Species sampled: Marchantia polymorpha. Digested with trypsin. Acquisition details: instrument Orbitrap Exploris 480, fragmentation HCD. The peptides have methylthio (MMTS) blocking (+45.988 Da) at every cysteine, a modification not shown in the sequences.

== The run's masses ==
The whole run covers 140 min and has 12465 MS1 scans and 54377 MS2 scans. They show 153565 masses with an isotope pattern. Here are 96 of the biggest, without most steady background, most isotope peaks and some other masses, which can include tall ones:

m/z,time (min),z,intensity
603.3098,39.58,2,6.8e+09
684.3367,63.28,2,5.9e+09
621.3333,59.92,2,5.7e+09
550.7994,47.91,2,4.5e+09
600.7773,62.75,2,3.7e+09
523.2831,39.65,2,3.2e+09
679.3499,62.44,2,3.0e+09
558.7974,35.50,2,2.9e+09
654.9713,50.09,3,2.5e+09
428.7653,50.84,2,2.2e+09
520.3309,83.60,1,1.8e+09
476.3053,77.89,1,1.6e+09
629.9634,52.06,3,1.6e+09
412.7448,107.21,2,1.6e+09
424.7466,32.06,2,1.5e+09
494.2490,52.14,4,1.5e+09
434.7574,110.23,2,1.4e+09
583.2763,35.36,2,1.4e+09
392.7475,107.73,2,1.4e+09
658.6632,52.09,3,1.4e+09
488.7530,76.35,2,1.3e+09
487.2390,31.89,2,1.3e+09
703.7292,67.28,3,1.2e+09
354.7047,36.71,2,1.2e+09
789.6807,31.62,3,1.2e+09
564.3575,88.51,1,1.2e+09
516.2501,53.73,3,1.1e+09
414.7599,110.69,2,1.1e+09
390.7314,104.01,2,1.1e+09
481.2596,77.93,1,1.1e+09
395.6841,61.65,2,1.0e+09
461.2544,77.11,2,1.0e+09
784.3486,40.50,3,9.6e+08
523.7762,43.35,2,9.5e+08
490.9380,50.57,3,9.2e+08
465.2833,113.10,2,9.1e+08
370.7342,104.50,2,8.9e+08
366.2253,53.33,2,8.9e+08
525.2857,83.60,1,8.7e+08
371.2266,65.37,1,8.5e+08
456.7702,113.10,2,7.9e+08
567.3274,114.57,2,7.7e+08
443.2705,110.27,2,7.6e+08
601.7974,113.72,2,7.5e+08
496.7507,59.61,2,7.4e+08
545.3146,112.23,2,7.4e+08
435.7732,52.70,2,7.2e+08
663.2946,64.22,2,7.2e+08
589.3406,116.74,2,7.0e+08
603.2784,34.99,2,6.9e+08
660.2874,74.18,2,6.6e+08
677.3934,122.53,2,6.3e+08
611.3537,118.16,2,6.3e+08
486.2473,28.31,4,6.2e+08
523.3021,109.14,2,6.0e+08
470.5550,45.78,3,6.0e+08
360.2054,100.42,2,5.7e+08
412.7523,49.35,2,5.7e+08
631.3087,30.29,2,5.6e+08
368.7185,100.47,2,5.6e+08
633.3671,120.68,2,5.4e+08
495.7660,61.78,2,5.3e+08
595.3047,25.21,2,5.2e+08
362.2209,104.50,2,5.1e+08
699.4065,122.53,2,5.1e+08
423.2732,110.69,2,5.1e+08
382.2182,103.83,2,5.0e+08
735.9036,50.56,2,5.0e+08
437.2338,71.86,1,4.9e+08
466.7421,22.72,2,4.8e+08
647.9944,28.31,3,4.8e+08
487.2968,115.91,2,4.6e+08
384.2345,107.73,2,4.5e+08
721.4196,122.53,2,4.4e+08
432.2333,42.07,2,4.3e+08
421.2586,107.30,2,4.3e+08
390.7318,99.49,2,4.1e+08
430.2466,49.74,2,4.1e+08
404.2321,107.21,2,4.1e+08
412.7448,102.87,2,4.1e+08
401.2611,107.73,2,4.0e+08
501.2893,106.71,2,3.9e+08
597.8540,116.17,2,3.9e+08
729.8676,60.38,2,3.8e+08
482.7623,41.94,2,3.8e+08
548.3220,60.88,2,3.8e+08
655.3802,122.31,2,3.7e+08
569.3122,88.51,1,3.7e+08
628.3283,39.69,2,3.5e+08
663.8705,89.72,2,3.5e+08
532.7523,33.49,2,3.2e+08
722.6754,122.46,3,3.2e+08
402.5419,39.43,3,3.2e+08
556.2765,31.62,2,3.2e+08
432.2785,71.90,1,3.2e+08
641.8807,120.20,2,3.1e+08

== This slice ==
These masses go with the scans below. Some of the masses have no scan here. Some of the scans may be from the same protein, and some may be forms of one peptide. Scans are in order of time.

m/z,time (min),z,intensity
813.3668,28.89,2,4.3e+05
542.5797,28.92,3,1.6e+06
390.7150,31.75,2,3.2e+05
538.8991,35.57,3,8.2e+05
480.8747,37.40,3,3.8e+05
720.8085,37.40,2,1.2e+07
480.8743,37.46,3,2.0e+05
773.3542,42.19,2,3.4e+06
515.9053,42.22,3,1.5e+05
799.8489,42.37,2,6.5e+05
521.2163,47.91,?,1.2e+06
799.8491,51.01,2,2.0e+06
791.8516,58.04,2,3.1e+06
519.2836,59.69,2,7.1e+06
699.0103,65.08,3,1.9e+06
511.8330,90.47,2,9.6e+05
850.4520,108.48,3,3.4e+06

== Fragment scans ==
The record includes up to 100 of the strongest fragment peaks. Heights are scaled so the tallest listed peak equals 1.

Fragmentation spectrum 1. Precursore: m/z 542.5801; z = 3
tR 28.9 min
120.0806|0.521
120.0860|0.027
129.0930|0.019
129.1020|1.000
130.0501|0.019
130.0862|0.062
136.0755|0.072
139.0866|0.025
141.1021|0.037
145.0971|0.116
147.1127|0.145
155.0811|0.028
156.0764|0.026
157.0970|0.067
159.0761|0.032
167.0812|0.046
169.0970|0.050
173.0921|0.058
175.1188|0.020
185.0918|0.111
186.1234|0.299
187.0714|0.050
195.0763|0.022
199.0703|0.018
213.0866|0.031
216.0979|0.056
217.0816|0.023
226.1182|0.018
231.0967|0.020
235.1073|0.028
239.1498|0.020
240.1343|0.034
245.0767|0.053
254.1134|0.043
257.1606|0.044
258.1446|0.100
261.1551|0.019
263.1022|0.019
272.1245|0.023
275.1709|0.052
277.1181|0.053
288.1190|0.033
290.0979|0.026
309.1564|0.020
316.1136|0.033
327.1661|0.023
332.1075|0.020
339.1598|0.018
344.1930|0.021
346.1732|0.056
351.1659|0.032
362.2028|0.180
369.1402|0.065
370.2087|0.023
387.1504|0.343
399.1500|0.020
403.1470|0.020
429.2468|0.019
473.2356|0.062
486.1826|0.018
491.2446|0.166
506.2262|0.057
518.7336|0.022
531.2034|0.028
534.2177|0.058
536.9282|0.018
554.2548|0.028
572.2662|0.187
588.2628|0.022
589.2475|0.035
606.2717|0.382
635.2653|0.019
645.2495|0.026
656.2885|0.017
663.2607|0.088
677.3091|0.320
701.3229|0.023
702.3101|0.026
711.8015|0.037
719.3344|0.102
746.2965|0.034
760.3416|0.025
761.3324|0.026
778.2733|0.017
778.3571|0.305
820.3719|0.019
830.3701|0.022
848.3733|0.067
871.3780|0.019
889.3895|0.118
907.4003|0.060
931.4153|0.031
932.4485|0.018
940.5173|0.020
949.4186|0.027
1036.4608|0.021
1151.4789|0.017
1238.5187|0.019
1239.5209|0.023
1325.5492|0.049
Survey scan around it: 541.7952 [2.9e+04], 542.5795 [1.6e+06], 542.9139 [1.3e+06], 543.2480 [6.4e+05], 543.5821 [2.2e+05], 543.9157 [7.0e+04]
Peptide call: GKPSSDFETADESQK
Match confidence: 99%
Protein: Uncharacterized protein (AXG93_163s1270, A0A176VCA7)
Identified fragments: 129.1020 (y1-H2O) | 120.0806 (imm(F)) | 606.2717 (y5) | 387.1504 (internal PSSD) | 677.3091 (y6) | 778.3571 (y7) | 186.1234 (b2) | 572.2662 (b6) | 362.2028 (y3) | 491.2446 (y4) | 147.1127 (y1) | 889.3895 (y8-H2O) | 185.0918 (internal PS) | 719.3344 (b7) | 258.1446 (y2-NH3) | 663.2607 (internal PSSDFE) | 848.3733 (b8) | 157.0970 (internal PS-CO) | 130.0862 (y1-NH3) | 473.2356 (y4-H2O) | 907.4003 (y8) | 534.2177 (internal PSSDF) | 173.0921 (y3-NH3^2) | 216.0979 (internal SQ) | 277.1181 (internal FE) | 245.0767 (internal DE) | 275.1709 (y2) | 187.0714 (internal AD) | 169.0970 (b2-NH3) | 1325.5492 (y12-H2O) | 167.0812 (internal PS-H2O) | 257.1606 (y2-H2O) | 254.1134 (internal PSS-H2O) | 711.8015 (y13-H2O^2) | 589.2475 (y5-NH3) | 288.1190 (internal TAD) | 316.1136 (internal ADE) | 351.1659 (b7-H2O^2) | 159.0761 (internal AD-CO) | 931.4153 (b9-H2O) | 213.0866 (internal ET-H2O) | 235.1073 (internal DF-CO) | 554.2548 (b6-H2O) | 949.4186 (b9) | 702.3101 (b7-NH3) | 761.3324 (y7-NH3) | 290.0979 (internal SSD) | 760.3416 (y7-H2O) | 272.1245 (internal PSS) | 217.0816 (internal ES) | 701.3229 (b7-H2O) | 370.2087 (b4) | 1239.5209 (y11-H2O 13C) | 830.3701 (b8-H2O) | 588.2628 (y5-H2O) | 518.7336 (y9-H2O^2) | 1036.4608 (y9-H2O) | 344.1930 (y3-H2O) | 403.1470 (internal ADES) | 231.0967 (internal ET) | 332.1075 (internal DES) | 1238.5187 (y11-H2O) | 263.1022 (internal DF) | 339.1598 (y6^2) | 199.0703 (internal ES-H2O) | 1151.4789 (y10-H2O)

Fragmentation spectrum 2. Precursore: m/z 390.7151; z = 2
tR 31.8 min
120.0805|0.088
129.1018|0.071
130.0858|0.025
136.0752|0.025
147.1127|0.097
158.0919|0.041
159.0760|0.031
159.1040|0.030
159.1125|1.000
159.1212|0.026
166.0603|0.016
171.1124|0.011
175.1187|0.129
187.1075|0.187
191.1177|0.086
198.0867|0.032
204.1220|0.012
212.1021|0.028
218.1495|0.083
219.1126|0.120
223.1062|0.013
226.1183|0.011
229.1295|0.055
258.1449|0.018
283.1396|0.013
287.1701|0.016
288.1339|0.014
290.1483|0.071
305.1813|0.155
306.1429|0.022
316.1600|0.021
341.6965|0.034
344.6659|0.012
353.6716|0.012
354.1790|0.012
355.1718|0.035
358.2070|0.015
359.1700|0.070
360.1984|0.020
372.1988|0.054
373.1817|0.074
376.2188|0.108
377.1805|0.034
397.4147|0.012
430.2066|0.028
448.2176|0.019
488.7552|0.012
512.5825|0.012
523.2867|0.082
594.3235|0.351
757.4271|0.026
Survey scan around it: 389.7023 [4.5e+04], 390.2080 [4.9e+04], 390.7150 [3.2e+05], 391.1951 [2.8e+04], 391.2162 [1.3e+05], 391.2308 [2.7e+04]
Peptide call: SVAFASAK
Match confidence: 99%
Protein: Uncharacterized protein (AXG93_163s1270, A0A176VCA7)
Identified fragments: 159.1125 (a2) | 594.3235 (y6) | 187.1075 (b2) | 305.1813 (y3) | 219.1126 (internal AF) | 376.2188 (y4) | 147.1127 (y1) | 120.0805 (imm(F)) | 191.1177 (internal AF-CO) | 218.1495 (y2) | 523.2867 (y5) | 129.1018 (y1-H2O) | 290.1483 (internal AFA) | 377.1805 (internal AFAS) | 159.0760 (internal AS) | 130.0858 (y1-NH3) | 306.1429 (internal FAS) | 258.1449 (b3) | 287.1701 (y3-H2O) | 358.2070 (y4-H2O) | 288.1339 (internal FAS-H2O) | 171.1124 (internal VA)

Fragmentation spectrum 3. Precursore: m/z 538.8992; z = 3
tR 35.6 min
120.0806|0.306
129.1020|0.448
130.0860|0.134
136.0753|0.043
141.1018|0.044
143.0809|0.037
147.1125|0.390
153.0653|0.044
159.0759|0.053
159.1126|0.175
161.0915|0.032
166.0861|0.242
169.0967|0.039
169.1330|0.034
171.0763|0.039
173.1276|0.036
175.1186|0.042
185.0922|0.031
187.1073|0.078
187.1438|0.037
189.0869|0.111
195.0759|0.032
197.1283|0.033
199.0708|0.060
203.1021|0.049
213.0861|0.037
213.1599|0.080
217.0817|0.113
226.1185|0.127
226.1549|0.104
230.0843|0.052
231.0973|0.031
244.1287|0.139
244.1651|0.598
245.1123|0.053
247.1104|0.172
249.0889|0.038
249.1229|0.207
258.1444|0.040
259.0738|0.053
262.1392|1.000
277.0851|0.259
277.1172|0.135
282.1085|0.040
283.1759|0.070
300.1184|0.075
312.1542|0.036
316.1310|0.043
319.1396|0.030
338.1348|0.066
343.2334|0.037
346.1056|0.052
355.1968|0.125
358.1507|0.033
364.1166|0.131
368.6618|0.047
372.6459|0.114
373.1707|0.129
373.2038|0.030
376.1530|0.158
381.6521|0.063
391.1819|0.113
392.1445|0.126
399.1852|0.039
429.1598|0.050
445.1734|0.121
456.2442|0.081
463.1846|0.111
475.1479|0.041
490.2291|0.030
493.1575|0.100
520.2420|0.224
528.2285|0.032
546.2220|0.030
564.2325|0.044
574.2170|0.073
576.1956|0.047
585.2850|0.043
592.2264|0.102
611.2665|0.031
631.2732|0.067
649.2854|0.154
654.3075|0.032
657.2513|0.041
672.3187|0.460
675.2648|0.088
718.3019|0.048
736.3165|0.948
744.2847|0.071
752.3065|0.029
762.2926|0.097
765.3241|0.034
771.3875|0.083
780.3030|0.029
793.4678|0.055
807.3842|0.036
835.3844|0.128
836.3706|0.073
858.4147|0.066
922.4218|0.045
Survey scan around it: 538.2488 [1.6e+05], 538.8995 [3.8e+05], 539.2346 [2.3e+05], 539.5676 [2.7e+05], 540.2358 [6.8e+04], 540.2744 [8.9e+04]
Peptide call: VM[Oxidation]ESETSVSEM[Oxidation]EPK
Match confidence: 99%
Protein: Uncharacterized protein (AXG93_163s1270, A0A176VCA7)
Identified fragments: 736.3165 (y6) | 244.1651 (y2) | 672.3187 (y6-CH4SO) | 129.1020 (y1-H2O) | 147.1125 (y1) | 520.2420 (y4) | 247.1104 (b2) | 376.1530 (b3) | 649.2854 (y5) | 130.0860 (y1-NH3) | 364.1166 (internal M[Oxidation]ES) | 835.3844 (y7) | 355.1968 (y3-H2O) | 445.1734 (b4-H2O) | 463.1846 (b4) | 226.1549 (y2-H2O) | 592.2264 (b5) | 493.1575 (internal M[Oxidation]ESE) | 762.2926 (b7-H2O) | 675.2648 (b6-H2O) | 771.3875 (y7-CH4SO) | 456.2442 (y4-CH4SO) | 187.1073 (y3^2) | 574.2170 (b5-H2O) | 631.2732 (y5-H2O) | 858.4147 (y8-CH4SO) | 346.1056 (internal M[Oxidation]ES-H2O) | 718.3019 (y6-H2O) | 368.6618 (y6^2) | 922.4218 (y8) | 564.2325 (a5) | 585.2850 (y5-CH4SO) | 399.1852 (b4-CH4SO) | 312.1542 (b3-CH4SO) | 528.2285 (b5-CH4SO) | 611.2665 (y11-H2O^2) | 373.2038 (y3) | 780.3030 (b7) | 752.3065 (a7)

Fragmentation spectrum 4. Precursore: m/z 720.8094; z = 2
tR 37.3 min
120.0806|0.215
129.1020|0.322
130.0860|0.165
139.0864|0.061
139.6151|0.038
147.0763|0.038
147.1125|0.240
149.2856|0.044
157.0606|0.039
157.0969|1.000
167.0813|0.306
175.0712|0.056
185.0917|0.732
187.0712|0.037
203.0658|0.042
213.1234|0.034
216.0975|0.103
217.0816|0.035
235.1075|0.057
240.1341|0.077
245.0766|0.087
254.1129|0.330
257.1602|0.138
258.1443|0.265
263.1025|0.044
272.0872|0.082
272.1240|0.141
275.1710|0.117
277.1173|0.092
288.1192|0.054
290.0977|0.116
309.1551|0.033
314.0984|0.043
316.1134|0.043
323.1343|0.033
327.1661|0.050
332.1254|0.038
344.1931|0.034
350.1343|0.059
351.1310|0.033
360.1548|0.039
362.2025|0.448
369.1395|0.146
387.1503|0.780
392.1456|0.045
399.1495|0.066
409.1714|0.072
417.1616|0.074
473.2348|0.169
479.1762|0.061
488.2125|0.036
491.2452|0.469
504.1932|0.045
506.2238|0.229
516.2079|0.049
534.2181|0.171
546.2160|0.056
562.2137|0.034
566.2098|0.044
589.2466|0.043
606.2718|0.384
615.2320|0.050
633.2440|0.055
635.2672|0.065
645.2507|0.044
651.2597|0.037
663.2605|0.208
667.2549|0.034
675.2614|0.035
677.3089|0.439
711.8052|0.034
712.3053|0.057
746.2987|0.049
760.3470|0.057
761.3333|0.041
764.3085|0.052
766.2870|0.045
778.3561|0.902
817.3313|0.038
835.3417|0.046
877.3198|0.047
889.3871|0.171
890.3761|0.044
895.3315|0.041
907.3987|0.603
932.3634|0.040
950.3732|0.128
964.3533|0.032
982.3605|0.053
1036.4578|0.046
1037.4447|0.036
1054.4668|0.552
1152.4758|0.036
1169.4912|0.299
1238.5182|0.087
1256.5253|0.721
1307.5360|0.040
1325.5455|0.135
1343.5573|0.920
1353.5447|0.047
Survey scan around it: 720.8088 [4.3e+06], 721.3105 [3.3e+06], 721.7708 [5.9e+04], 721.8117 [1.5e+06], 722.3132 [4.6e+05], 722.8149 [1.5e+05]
Relative to scan 1, the neutral mass is about 185.11 Da lighter. Recurring here: that scan's y1, y2, y3, y4, y5, y6, y7 and y8. Moved by the same mass: that scan's b4 to 185.0917 (b2 here), b6 to 387.1503 (b4 here), b7 to 534.2181 (b5 here), b8 to 663.2605 (b6 here), b9 to 764.3085 (b7 here).
Peptide call: PSSDFETADESQK
Match confidence: 99%
Protein: Uncharacterized protein (AXG93_163s1270, A0A176VCA7)
Identified fragments: 157.0969 (a2) | 1343.5573 (y12) | 778.3561 (y7) | 387.1503 (b4) | 185.0917 (b2) | 1256.5253 (y11) | 907.3987 (y8) | 1054.4668 (y9) | 491.2452 (y4) | 362.2025 (y3) | 677.3089 (y6) | 606.2718 (y5) | 254.1129 (b3-H2O) | 129.1020 (y1-H2O) | 167.0813 (b2-H2O) | 1169.4912 (y10) | 258.1443 (y2-NH3) | 147.1125 (y1) | 506.2238 (a5) | 120.0806 (imm(F)) | 663.2605 (b6) | 889.3871 (y8-H2O) | 534.2181 (b5) | 473.2348 (y4-H2O) | 130.0860 (y1-NH3) | 369.1395 (b4-H2O) | 272.1240 (b3) | 257.1602 (y2-H2O) | 1325.5455 (y12-H2O) | 950.3732 (b9) | 275.1710 (y2) | 290.0977 (internal SSD) | 216.0975 (internal SQ) | 277.1173 (internal FE) | 245.0766 (internal DE) | 1238.5182 (y11-H2O) | 272.0872 (internal SSD-H2O) | 417.1616 (internal ETAD) | 635.2672 (a6) | 479.1762 (internal SDFE) | 350.1343 (internal SDF) | 712.3053 (precursor-H2O^2 13C) | 760.3470 (y7-H2O) | 235.1075 (internal DF-CO) | 175.0712 (internal SS) | 288.1192 (internal TAD) | 764.3085 (b7) | 746.2987 (b7-H2O) | 516.2079 (b5-H2O) | 1036.4578 (y9-H2O) | 835.3417 (b8) | 392.1456 (internal DFE) | 890.3761 (y8-NH3) | 263.1025 (internal DF) | 645.2507 (b6-H2O) | 316.1134 (internal ADE) | 589.2466 (y5-NH3) | 203.0658 (internal SD) | 761.3333 (y7-NH3) | 932.3634 (b9-H2O) | 157.0606 (internal SS-H2O) | 147.0763 (internal SS-CO) | 332.1254 (internal SDF-H2O) | 817.3313 (b8-H2O) | 187.0712 (internal AD) | 1152.4758 (y10-NH3) | 1037.4447 (y9-NH3) | 217.0816 (internal ES) | 344.1931 (y3-H2O) | 711.8052 (precursor-H2O^2)

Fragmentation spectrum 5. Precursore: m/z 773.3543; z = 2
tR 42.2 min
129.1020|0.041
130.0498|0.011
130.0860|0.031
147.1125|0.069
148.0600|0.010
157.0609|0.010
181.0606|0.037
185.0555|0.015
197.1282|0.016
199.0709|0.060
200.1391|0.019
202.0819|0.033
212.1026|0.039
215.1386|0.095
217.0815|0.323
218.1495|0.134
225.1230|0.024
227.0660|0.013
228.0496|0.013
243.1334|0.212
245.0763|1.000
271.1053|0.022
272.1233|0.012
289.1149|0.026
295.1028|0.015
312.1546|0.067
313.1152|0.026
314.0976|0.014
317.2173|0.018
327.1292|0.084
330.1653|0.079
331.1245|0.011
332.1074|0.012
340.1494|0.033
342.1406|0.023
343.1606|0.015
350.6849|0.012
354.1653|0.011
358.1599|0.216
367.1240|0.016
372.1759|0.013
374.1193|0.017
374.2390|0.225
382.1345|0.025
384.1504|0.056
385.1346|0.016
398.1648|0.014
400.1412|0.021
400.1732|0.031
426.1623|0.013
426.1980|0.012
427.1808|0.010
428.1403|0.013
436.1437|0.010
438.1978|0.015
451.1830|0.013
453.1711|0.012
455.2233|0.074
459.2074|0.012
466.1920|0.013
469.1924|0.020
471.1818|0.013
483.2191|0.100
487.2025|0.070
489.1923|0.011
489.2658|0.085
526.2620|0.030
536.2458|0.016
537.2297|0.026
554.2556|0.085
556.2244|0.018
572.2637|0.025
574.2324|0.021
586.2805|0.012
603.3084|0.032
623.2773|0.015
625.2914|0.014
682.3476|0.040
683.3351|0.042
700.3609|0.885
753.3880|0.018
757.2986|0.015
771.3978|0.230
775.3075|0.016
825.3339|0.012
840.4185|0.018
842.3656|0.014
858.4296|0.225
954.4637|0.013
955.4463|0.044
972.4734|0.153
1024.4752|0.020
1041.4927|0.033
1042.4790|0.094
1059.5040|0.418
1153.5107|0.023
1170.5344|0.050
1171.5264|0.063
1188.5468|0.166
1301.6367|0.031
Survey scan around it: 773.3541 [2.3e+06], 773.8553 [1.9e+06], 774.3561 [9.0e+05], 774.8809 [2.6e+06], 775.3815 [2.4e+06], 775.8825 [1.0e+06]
Peptide call: DELESNSAPNDGVAK
Match confidence: 99%
Protein: Uncharacterized protein (AXG93_163s1270, A0A176VCA7)
Identified fragments: 245.0763 (b2) | 700.3609 (y7) | 1059.5040 (y11) | 217.0815 (a2) | 771.3978 (y8) | 858.4296 (y9) | 374.2390 (y4) | 358.1599 (b3) | 243.1334 (internal EL) | 1188.5468 (y12) | 972.4734 (y10) | 218.1495 (y2) | 483.2191 (internal PNDGV) | 215.1386 (internal EL-CO) | 1042.4790 (y11-NH3) | 489.2658 (y5) | 554.2556 (internal PNDGVA) | 327.1292 (internal PND) | 330.1653 (a3) | 487.2025 (b4) | 147.1125 (y1) | 1171.5264 (y12-NH3) | 384.1504 (internal PNDG) | 1170.5344 (y12-H2O) | 955.4463 (y10-NH3) | 683.3351 (y7-NH3) | 129.1020 (y1-H2O) | 682.3476 (y7-H2O) | 212.1026 (internal PN) | 202.0819 (internal SN) | 340.1494 (b3-H2O) | 1041.4927 (y11-H2O) | 603.3084 (y6) | 1301.6367 (y13) | 130.0860 (y1-NH3) | 313.1152 (internal ESN-H2O) | 289.1149 (internal SNS) | 225.1230 (internal EL-H2O) | 271.1053 (internal SNS-H2O) | 574.2324 (b5) | 469.1924 (b4-H2O) | 200.1391 (y2-H2O) | 840.4185 (y9-H2O) | 556.2244 (b5-H2O) | 753.3880 (y8-H2O) | 317.2173 (y3) | 775.3075 (b7) | 343.1606 (internal DGVA) | 757.2986 (b7-H2O) | 398.1648 (internal APND) | 227.0660 (b2-H2O) | 372.1759 (internal ELE) | 954.4637 (y10-H2O) | 350.6849 (y7^2) | 459.2074 (a4) | 272.1233 (internal DGV) | 586.2805 (y6-NH3) | 354.1653 (internal ELE-H2O) | 331.1245 (internal ESN)

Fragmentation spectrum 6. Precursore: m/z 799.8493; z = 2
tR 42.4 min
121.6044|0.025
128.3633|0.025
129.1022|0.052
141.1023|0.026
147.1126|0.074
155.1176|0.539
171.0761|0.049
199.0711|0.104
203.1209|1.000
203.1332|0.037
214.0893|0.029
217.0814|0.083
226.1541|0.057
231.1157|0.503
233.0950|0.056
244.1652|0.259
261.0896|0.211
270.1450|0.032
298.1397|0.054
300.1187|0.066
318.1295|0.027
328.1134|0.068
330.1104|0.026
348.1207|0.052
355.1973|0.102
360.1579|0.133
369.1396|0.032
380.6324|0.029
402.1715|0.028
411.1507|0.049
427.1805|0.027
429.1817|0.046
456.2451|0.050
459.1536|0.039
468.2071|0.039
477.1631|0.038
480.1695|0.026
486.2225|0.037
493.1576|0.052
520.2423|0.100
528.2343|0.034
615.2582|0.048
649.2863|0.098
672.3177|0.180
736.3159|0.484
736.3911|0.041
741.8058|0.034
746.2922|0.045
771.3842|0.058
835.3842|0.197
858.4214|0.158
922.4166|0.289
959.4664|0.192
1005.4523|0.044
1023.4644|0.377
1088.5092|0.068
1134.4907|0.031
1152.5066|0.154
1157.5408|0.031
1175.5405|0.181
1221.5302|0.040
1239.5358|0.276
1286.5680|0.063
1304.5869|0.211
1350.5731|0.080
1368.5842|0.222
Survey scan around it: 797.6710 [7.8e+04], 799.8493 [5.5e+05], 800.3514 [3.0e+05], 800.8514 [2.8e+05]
Against scan 3, the neutral mass is about 15.99 Da lighter. Recurring here: that scan's y1, y2, y4, y5, y6, y7 and y8. Moved by the same mass: scan 3's b2 to 231.1157, b3 to 360.1579.
Peptide call: VMESETSVSEM[Oxidation]EPK
Match confidence: 99%
Protein: Uncharacterized protein (AXG93_163s1270, A0A176VCA7)
Identified fragments: 203.1209 (a2) | 231.1157 (b2) | 736.3159 (y6) | 1023.4644 (y9) | 922.4166 (y8) | 1239.5358 (y11) | 244.1652 (y2) | 1368.5842 (y12) | 261.0896 (internal ME) | 1304.5869 (y12-CH4SO) | 835.3842 (y7) | 959.4664 (y9-CH4SO) | 1175.5405 (y11-CH4SO) | 672.3177 (y6-CH4SO) | 858.4214 (y8-CH4SO) | 1152.5066 (y10) | 360.1579 (b3) | 199.0711 (internal ES-H2O) | 355.1973 (y3-H2O) | 520.2423 (y4) | 649.2863 (y5) | 217.0814 (internal ES) | 1350.5731 (y12-H2O) | 147.1126 (y1) | 1088.5092 (y10-CH4SO) | 300.1187 (internal SET-H2O) | 771.3842 (y7-CH4SO) | 226.1541 (y2-H2O) | 233.0950 (internal ME-CO) | 348.1207 (internal MES) | 493.1576 (internal SEM[Oxidation]E) | 129.1022 (y1-H2O) | 456.2451 (y4-CH4SO) | 429.1817 (b4-H2O) | 1005.4523 (y9-H2O) | 1221.5302 (y11-H2O) | 477.1631 (internal MESE) | 741.8058 (y13-NH3^2) | 1134.4907 (y10-H2O) | 318.1295 (internal SET) | 330.1104 (internal MES-H2O)

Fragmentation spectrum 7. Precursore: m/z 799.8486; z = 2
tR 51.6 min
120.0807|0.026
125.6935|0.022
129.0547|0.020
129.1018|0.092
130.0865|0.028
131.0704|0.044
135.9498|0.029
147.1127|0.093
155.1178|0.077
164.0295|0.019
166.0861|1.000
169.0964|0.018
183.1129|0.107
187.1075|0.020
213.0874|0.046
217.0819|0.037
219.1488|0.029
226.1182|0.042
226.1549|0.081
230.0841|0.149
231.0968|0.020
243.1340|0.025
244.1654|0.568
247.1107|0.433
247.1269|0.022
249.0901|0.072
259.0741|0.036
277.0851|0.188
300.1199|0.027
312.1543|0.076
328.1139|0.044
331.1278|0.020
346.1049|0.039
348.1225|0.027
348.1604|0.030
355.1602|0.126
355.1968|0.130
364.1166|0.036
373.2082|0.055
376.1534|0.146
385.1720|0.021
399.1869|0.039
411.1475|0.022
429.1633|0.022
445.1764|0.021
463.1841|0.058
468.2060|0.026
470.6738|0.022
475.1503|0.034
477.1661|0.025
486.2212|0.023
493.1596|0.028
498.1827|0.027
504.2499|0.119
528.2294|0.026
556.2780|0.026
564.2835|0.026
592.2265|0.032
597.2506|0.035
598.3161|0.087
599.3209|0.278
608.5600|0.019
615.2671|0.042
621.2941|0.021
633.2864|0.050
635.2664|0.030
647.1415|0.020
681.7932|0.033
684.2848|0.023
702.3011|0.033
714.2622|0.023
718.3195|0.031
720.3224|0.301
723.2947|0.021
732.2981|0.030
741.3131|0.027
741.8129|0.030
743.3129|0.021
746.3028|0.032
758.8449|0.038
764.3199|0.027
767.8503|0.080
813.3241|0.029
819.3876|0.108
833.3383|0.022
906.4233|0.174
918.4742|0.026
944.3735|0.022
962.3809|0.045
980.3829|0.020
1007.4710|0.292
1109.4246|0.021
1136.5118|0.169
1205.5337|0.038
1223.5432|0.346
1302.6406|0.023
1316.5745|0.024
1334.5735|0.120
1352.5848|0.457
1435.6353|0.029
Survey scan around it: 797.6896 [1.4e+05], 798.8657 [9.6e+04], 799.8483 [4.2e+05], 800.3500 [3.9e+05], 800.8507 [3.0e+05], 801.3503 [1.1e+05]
Relative to scan 3, the neutral mass is about 15.99 Da lighter. Recurring here: scan 3's b2, b3, b4, b5, y1, y2 and y3. Shifted by that mass: that scan's y4 to 504.2499, y5 to 633.2864, y6 to 720.3224, y7 to 819.3876, y8 to 906.4233.
Peptide call: VM[Oxidation]ESETSVSEMEPK
Match confidence: 99%
Protein: Uncharacterized protein (AXG93_163s1270, A0A176VCA7)
Identified fragments: 244.1654 (y2) | 1352.5848 (y12) | 247.1107 (b2) | 1223.5432 (y11) | 720.3224 (y6) | 1007.4710 (y9) | 277.0851 (internal M[Oxidation]E) | 906.4233 (y8) | 1136.5118 (y10) | 376.1534 (b3) | 355.1968 (y3-H2O) | 1334.5735 (y12-H2O) | 504.2499 (y4) | 819.3876 (y7) | 183.1129 (b2-CH4SO) | 147.1127 (y1) | 129.1018 (y1-H2O) | 226.1549 (y2-H2O) | 767.8503 (precursor-CH4SO^2) | 312.1543 (b3-CH4SO) | 249.0901 (internal M[Oxidation]E-CO) | 463.1841 (b4) | 373.2082 (y3) | 633.2864 (y5) | 213.0874 (internal ET-H2O) | 346.1049 (internal M[Oxidation]ES-H2O) | 399.1869 (b4-CH4SO) | 1205.5337 (y11-H2O) | 217.0819 (internal ES) | 259.0741 (internal M[Oxidation]E-H2O) | 364.1166 (internal M[Oxidation]ES) | 592.2265 (b5) | 348.1604 (a3) | 741.8129 (y13-H2O^2 13C) | 493.1596 (internal M[Oxidation]ESE) | 130.0865 (y1-NH3) | 741.3131 (y13-H2O^2) | 348.1225 (internal SEM) | 528.2294 (b5-CH4SO) | 477.1661 (internal SEME) | 445.1764 (b4-H2O) | 187.1075 (internal SV) | 231.0968 (internal ET) | 169.0964 (internal SV-H2O)

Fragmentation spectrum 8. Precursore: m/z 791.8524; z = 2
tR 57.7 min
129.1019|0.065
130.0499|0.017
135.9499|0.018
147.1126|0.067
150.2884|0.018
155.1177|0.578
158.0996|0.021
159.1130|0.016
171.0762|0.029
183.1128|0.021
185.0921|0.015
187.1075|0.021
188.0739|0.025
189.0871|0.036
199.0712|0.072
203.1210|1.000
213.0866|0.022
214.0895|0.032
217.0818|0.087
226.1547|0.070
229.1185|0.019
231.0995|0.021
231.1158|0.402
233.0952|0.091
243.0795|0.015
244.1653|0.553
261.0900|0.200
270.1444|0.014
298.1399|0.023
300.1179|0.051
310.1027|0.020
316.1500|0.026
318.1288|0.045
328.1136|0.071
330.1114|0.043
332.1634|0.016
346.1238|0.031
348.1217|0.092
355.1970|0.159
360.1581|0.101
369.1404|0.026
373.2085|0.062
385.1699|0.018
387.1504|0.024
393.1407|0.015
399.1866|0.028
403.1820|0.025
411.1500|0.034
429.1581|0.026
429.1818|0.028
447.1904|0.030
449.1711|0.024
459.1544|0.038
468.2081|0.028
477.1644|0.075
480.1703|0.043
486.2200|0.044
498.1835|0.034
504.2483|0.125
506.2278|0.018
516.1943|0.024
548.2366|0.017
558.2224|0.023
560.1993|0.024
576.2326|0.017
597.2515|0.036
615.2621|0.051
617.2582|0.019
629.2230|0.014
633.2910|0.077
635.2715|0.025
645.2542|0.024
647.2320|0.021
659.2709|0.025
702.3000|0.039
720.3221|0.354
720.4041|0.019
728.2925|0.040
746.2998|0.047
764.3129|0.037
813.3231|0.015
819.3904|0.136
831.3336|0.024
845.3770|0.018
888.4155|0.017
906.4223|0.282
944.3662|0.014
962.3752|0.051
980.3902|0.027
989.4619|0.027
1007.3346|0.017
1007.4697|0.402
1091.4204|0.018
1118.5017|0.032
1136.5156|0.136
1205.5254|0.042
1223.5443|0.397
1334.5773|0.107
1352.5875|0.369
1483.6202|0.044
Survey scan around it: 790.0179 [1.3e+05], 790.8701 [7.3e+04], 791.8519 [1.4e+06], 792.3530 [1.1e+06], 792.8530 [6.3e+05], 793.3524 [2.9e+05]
Relative to scan 7, the neutral mass is about 15.99 Da lighter. Shared peaks include scan 7's y5, y6, y7, y8, y9, y10, y11 and y12. Shifted by that mass: scan 7's b2 to 231.1158, b3 to 360.1581, b4 to 447.1904, b5 to 576.2326.
Peptide call: VMESETSVSEMEPK
Match confidence: 99%
Protein: Uncharacterized protein (AXG93_163s1270, A0A176VCA7)
Identified fragments: 203.1210 (a2) | 244.1653 (y2) | 1007.4697 (y9) | 231.1158 (b2) | 1223.5443 (y11) | 1352.5875 (y12) | 720.3221 (y6) | 906.4223 (y8) | 261.0900 (internal ME) | 355.1970 (y3-H2O) | 819.3904 (y7) | 1136.5156 (y10) | 504.2483 (y4) | 1334.5773 (y12-H2O) | 360.1581 (b3) | 348.1217 (internal MES) | 233.0952 (internal ME-CO) | 217.0818 (internal ES) | 633.2910 (y5) | 477.1644 (internal MESE) | 199.0712 (internal ES-H2O) | 328.1136 (internal ESE-H2O) | 226.1547 (y2-H2O) | 147.1126 (y1) | 129.1019 (y1-H2O) | 373.2085 (y3) | 300.1179 (internal SET-H2O) | 746.2998 (b7-H2O) | 318.1288 (internal SET) | 1483.6202 (y13) | 330.1114 (internal MES-H2O) | 1205.5254 (y11-H2O) | 764.3129 (b7) | 189.0871 (internal TS) | 1118.5017 (y10-H2O) | 346.1238 (internal ESE) | 447.1904 (b4) | 171.0762 (internal TS-H2O) | 429.1818 (b4-H2O) | 989.4619 (y9-H2O) | 316.1500 (internal VSE) | 659.2709 (b6-H2O) | 403.1820 (internal SVSE) | 298.1399 (internal VSE-H2O) | 558.2224 (b5-H2O) | 213.0866 (internal ET-H2O) | 187.1075 (internal SV) | 231.0995 (internal ET) | 845.3770 (b8-H2O) | 548.2366 (a5) | 576.2326 (b5) | 888.4155 (y8-H2O) | 332.1634 (a3) | 159.1130 (internal SV-CO) | 243.0795 (internal ME-H2O)

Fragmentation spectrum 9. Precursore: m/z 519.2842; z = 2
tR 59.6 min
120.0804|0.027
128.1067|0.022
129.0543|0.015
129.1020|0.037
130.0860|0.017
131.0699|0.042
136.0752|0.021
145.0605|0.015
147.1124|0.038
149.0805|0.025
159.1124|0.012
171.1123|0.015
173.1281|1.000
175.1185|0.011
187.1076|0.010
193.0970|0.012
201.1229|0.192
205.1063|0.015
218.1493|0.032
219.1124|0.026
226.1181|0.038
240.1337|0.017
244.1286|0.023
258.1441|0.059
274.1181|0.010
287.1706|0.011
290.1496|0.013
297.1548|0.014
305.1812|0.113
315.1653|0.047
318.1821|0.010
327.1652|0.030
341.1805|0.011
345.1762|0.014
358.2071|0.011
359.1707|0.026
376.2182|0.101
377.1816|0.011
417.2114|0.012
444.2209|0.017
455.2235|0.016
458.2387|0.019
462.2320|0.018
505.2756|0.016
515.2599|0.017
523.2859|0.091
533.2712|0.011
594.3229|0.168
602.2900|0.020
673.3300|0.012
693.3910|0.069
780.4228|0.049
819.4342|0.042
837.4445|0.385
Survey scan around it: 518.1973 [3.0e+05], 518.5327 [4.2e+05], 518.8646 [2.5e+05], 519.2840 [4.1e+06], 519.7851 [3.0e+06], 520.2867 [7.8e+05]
Relative to scan 2, this peptide measures about 257.14 Da heavier. Shared peaks include scan 2's y1, y2, y3, y4, y5 and y6.
Peptide call: SLGSVAFASAK
Match confidence: 99%
Protein: Uncharacterized protein (AXG93_163s1270, A0A176VCA7)
Identified fragments: 173.1281 (a2) | 837.4445 (y9) | 201.1229 (b2) | 594.3229 (y6) | 305.1812 (y3) | 376.2182 (y4) | 523.2859 (y5) | 693.3910 (y7) | 258.1441 (b3) | 780.4228 (y8) | 315.1653 (internal GSVA) | 819.4342 (y9-H2O) | 147.1124 (y1) | 226.1181 (internal GSV-H2O) | 129.1020 (y1-H2O) | 218.1493 (y2) | 327.1652 (b4-H2O) | 120.0804 (imm(F)) | 219.1124 (internal AF) | 244.1286 (internal GSV) | 130.0860 (y1-NH3) | 240.1337 (b3-H2O) | 505.2756 (y5-H2O) | 145.0605 (internal GS) | 171.1123 (internal LG) | 345.1762 (b4) | 290.1496 (internal AFA) | 159.1124 (internal SV-CO) | 287.1706 (y3-H2O) | 377.1816 (internal AFAS) | 358.2071 (y4-H2O) | 318.1821 (internal VAF) | 187.1076 (internal SV)

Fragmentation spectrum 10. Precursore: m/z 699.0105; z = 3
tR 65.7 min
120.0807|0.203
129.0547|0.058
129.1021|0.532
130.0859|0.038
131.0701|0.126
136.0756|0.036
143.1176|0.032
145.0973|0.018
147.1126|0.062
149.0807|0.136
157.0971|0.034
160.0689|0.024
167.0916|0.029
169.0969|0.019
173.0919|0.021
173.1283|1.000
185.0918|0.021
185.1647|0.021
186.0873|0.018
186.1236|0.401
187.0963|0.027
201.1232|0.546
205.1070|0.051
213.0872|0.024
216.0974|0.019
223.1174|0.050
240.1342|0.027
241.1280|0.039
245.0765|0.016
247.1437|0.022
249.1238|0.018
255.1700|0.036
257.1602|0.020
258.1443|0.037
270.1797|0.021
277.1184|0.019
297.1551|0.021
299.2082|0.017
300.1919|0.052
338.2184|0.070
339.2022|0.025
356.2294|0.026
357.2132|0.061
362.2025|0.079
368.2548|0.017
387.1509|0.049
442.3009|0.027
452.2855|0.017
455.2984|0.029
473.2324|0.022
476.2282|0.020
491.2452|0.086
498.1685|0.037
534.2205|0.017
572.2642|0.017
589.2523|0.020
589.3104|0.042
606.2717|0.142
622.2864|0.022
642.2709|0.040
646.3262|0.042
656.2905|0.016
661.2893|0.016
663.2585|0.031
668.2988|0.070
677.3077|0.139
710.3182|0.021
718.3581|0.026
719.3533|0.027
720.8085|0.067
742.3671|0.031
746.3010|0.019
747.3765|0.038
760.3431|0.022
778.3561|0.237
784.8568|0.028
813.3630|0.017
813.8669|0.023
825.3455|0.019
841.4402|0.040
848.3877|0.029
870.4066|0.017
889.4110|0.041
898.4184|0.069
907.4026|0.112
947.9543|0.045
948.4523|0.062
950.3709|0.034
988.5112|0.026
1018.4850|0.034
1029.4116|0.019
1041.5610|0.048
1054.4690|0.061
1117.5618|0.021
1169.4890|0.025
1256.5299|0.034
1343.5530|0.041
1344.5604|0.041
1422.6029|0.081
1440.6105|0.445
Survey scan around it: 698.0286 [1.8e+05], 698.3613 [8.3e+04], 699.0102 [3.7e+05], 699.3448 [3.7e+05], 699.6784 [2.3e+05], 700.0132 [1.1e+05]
Compared with scan 1, the neutral mass is about 469.29 Da heavier. Recurring here: that scan's y1, y3, y4, y5, y6, y7 and y8. Shifted by that mass: scan 1's b6 to 1041.5610 (b11 here).
Peptide call: SLVGLGKPSSDFETADESQK
Match confidence: 99%
Protein: Uncharacterized protein (AXG93_163s1270, A0A176VCA7)
Identified fragments: 173.1283 (a2) | 201.1232 (b2) | 129.1021 (y1-H2O) | 1440.6105 (y13) | 186.1236 (internal GK) | 778.3561 (y7) | 120.0807 (imm(F)) | 606.2717 (y5) | 677.3077 (y6) | 907.4026 (y8) | 491.2452 (y4) | 1422.6029 (y13-H2O) | 362.2025 (y3) | 898.4184 (y17^2) | 720.8085 (y13^2) | 147.1126 (y1) | 948.4523 (y18^2 13C) | 357.2132 (b4) | 1054.4690 (y9) | 300.1919 (b3) | 387.1509 (internal PSSD) | 1041.5610 (b11) | 947.9543 (y18^2) | 1344.5604 (y12 13C) | 889.4110 (y17-H2O^2) | 1343.5530 (y12) | 130.0859 (y1-NH3) | 258.1443 (y2-NH3) | 157.0971 (internal VG) | 1256.5299 (y11) | 663.2585 (internal PSSDFE) | 784.8568 (y14^2) | 356.2294 (internal GLGK) | 1169.4890 (y10) | 339.2022 (b4-H2O) | 813.8669 (y15^2 13C) | 760.3431 (y7-H2O) | 473.2324 (y4-H2O) | 173.0919 (y3-NH3^2) | 270.1797 (internal LVG) | 185.0918 (internal PS) | 257.1602 (y2-H2O) | 216.0974 (internal SQ) | 277.1184 (internal FE) | 249.1238 (internal FE-CO) | 813.3630 (y15^2) | 452.2855 (b5-H2O) | 534.2205 (internal PSSDF) | 299.2082 (internal LGK) | 245.0765 (internal DE)

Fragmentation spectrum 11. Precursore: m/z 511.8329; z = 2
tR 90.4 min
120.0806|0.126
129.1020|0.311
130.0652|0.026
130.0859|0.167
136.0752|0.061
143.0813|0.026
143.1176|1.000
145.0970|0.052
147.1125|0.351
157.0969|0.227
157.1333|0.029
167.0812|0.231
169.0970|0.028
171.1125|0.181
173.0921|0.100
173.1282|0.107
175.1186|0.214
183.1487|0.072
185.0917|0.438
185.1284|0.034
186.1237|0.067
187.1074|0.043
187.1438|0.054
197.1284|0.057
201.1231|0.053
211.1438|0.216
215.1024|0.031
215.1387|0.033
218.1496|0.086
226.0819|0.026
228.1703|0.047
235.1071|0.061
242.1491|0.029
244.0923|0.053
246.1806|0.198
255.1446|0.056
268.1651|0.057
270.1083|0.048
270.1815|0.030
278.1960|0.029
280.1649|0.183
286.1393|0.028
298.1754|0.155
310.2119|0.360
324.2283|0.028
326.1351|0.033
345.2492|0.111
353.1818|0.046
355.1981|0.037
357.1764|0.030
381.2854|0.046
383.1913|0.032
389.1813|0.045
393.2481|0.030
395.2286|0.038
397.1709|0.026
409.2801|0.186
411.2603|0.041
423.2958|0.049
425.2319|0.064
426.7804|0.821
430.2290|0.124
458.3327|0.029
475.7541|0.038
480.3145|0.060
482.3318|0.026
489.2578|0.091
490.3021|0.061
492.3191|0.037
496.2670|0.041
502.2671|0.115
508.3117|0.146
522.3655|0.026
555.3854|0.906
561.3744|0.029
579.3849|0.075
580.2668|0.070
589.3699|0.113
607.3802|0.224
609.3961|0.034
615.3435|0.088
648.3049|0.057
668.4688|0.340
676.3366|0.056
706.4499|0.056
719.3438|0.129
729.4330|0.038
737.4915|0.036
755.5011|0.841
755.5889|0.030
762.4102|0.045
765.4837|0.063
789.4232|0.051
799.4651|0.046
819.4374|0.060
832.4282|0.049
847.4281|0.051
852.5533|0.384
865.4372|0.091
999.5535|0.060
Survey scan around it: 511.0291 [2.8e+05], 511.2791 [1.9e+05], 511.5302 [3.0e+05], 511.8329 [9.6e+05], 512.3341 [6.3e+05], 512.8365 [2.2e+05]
Peptide call: GLPSLPLVVK
Match confidence: 99%
Protein: Uncharacterized protein (AXG93_163s1270, A0A176VCA7)
Identified fragments: 143.1176 (a2) | 555.3854 (y5) | 755.5011 (y7) | 426.7804 (y8^2) | 185.0917 (internal PS) | 852.5533 (y8) | 310.2119 (internal PLV) | 147.1125 (y1) | 668.4688 (y6) | 129.1020 (y1-H2O) | 167.0812 (internal PS-H2O) | 157.0969 (internal PS-CO) | 607.3802 (internal PSLPLV) | 211.1438 (internal LP) | 246.1806 (y2) | 409.2801 (internal PLVV) | 280.1649 (internal LPS-H2O) | 171.1125 (b2) | 130.0859 (y1-NH3) | 298.1754 (internal LPS) | 508.3117 (internal PSLPL) | 345.2492 (y3) | 173.1282 (internal SL-CO) | 183.1487 (internal LP-CO) | 268.1651 (b3) | 201.1231 (internal SL) | 423.2958 (internal LPLV) | 228.1703 (y2-H2O) | 411.2603 (internal LPSL) | 395.2286 (internal PSLP) | 355.1981 (b4) | 737.4915 (y7-H2O) | 458.3327 (y4) | 278.1960 (y5^2) | 324.2283 (internal LPL)

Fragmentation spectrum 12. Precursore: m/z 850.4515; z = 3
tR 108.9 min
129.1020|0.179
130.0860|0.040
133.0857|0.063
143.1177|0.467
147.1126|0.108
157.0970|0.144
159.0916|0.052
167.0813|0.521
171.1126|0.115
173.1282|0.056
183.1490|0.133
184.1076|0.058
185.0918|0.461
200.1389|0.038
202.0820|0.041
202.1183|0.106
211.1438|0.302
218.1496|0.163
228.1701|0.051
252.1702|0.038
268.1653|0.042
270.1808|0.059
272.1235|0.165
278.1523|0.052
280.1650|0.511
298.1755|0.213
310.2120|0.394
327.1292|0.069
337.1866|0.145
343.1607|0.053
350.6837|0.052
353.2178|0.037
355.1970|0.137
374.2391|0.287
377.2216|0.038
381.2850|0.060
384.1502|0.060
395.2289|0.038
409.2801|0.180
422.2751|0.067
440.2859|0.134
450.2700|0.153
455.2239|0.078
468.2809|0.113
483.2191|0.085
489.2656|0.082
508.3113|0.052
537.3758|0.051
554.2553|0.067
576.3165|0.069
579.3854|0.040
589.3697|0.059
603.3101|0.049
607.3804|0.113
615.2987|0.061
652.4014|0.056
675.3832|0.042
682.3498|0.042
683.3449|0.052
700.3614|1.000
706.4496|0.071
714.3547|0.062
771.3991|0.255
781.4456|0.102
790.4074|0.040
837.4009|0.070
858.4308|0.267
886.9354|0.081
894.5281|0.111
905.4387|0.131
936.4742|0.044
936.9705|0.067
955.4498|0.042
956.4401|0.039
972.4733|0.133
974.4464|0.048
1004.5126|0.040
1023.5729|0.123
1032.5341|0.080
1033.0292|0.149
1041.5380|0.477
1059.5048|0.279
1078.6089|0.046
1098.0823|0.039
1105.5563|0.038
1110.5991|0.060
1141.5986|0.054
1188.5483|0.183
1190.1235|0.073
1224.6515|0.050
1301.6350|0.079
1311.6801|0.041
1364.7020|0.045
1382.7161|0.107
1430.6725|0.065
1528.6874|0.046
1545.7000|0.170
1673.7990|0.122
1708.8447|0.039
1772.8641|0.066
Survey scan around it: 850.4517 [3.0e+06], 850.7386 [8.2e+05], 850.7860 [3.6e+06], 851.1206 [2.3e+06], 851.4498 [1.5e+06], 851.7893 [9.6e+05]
Relative to scan 5, the neutral mass is about 1003.64 Da heavier. The peaks in common include that scan's y7, y7^2, y8, y9, y10, y11, y12 and y13.
Peptide call: GLPSLPLVVKDELESNSAPNDGVAK
Match confidence: 99%
Protein: Uncharacterized protein (AXG93_163s1270, A0A176VCA7)
Identified fragments: 700.3614 (y7) | 167.0813 (internal PS-H2O) | 280.1650 (internal LPS-H2O) | 1041.5380 (y20^2) | 143.1177 (a2) | 185.0918 (internal PS) | 310.2120 (internal PLV) | 211.1438 (internal LP) | 374.2391 (y4) | 1059.5048 (y11) | 858.4308 (y9) | 771.3991 (y8) | 298.1755 (internal LPS) | 1188.5483 (y12) | 409.2801 (internal PLVV) | 129.1020 (y1-H2O) | 1545.7000 (y15) | 272.1235 (internal DGV) | 218.1496 (y2) | 450.2700 (b5-H2O) | 1033.0292 (y20-NH3^2) | 337.1866 (b4-H2O) | 157.0970 (internal GV) | 355.1970 (b4) | 440.2859 (a5) | 183.1490 (internal LP-CO) | 972.4733 (y10) | 1673.7990 (y16) | 171.1126 (b2) | 607.3804 (internal PSLPLV) | 468.2809 (b5) | 147.1126 (y1) | 483.2191 (internal PNDGV) | 489.2656 (y5) | 886.9354 (y17^2) | 1032.5341 (y20-H2O^2) | 1301.6350 (y13) | 1190.1235 (y23^2) | 837.4009 (y16^2) | 327.1292 (internal PND) | 554.2553 (internal PNDGVA) | 936.9705 (y18^2 13C) | 1772.8641 (y17) | 1430.6725 (y14) | 384.1502 (internal PNDG) | 652.4014 (internal PLVVKD) | 1141.5986 (y22^2) | 343.1607 (internal DGVA) | 350.6837 (y7^2) | 508.3113 (internal PSLPL) | 228.1701 (internal VK) | 537.3758 (internal PLVVK) | 603.3101 (y6) | 1528.6874 (y15-NH3) | 936.4742 (y18^2) | 682.3498 (y7-H2O) | 268.1653 (b3) | 955.4498 (y10-NH3) | 202.0820 (internal SN) | 130.0860 (y1-NH3) | 1098.0823 (y21^2) | 395.2289 (internal PSLP) | 200.1389 (y2-H2O)

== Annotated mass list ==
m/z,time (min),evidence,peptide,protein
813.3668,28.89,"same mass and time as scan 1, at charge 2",GKPSSDFETADESQK,Uncharacterized protein (A0A176VCA7)
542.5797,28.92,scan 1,GKPSSDFETADESQK,Uncharacterized protein (A0A176VCA7)
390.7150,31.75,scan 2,SVAFASAK,Uncharacterized protein (A0A176VCA7)
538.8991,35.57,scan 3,VM[Oxidation]ESETSVSEM[Oxidation]EPK,Uncharacterized protein (A0A176VCA7)
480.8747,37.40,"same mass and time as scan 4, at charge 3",PSSDFETADESQK,Uncharacterized protein (A0A176VCA7)
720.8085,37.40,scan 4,PSSDFETADESQK,Uncharacterized protein (A0A176VCA7)
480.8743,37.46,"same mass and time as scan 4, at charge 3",PSSDFETADESQK,Uncharacterized protein (A0A176VCA7)
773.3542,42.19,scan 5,DELESNSAPNDGVAK,Uncharacterized protein (A0A176VCA7)
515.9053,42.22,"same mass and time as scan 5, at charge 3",DELESNSAPNDGVAK,Uncharacterized protein (A0A176VCA7)
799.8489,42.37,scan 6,VMESETSVSEM[Oxidation]EPK,Uncharacterized protein (A0A176VCA7)
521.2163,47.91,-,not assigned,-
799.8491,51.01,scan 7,VM[Oxidation]ESETSVSEMEPK,Uncharacterized protein (A0A176VCA7)
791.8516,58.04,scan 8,VMESETSVSEMEPK,Uncharacterized protein (A0A176VCA7)
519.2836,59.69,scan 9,SLGSVAFASAK,Uncharacterized protein (A0A176VCA7)
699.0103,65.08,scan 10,SLVGLGKPSSDFETADESQK,Uncharacterized protein (A0A176VCA7)
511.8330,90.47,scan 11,GLPSLPLVVK,Uncharacterized protein (A0A176VCA7)
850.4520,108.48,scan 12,GLPSLPLVVKDELESNSAPNDGVAK,Uncharacterized protein (A0A176VCA7)

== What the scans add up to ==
- Scans 1, 2, 3, 4, 5, 6, 7, 8, 9, 10, 11 and 12: 9 peptides of Uncharacterized protein (AXG93_163s1270, A0A176VCA7). These scans cover residues 818-831, 846-876 and 908-932 of its 1384 residues.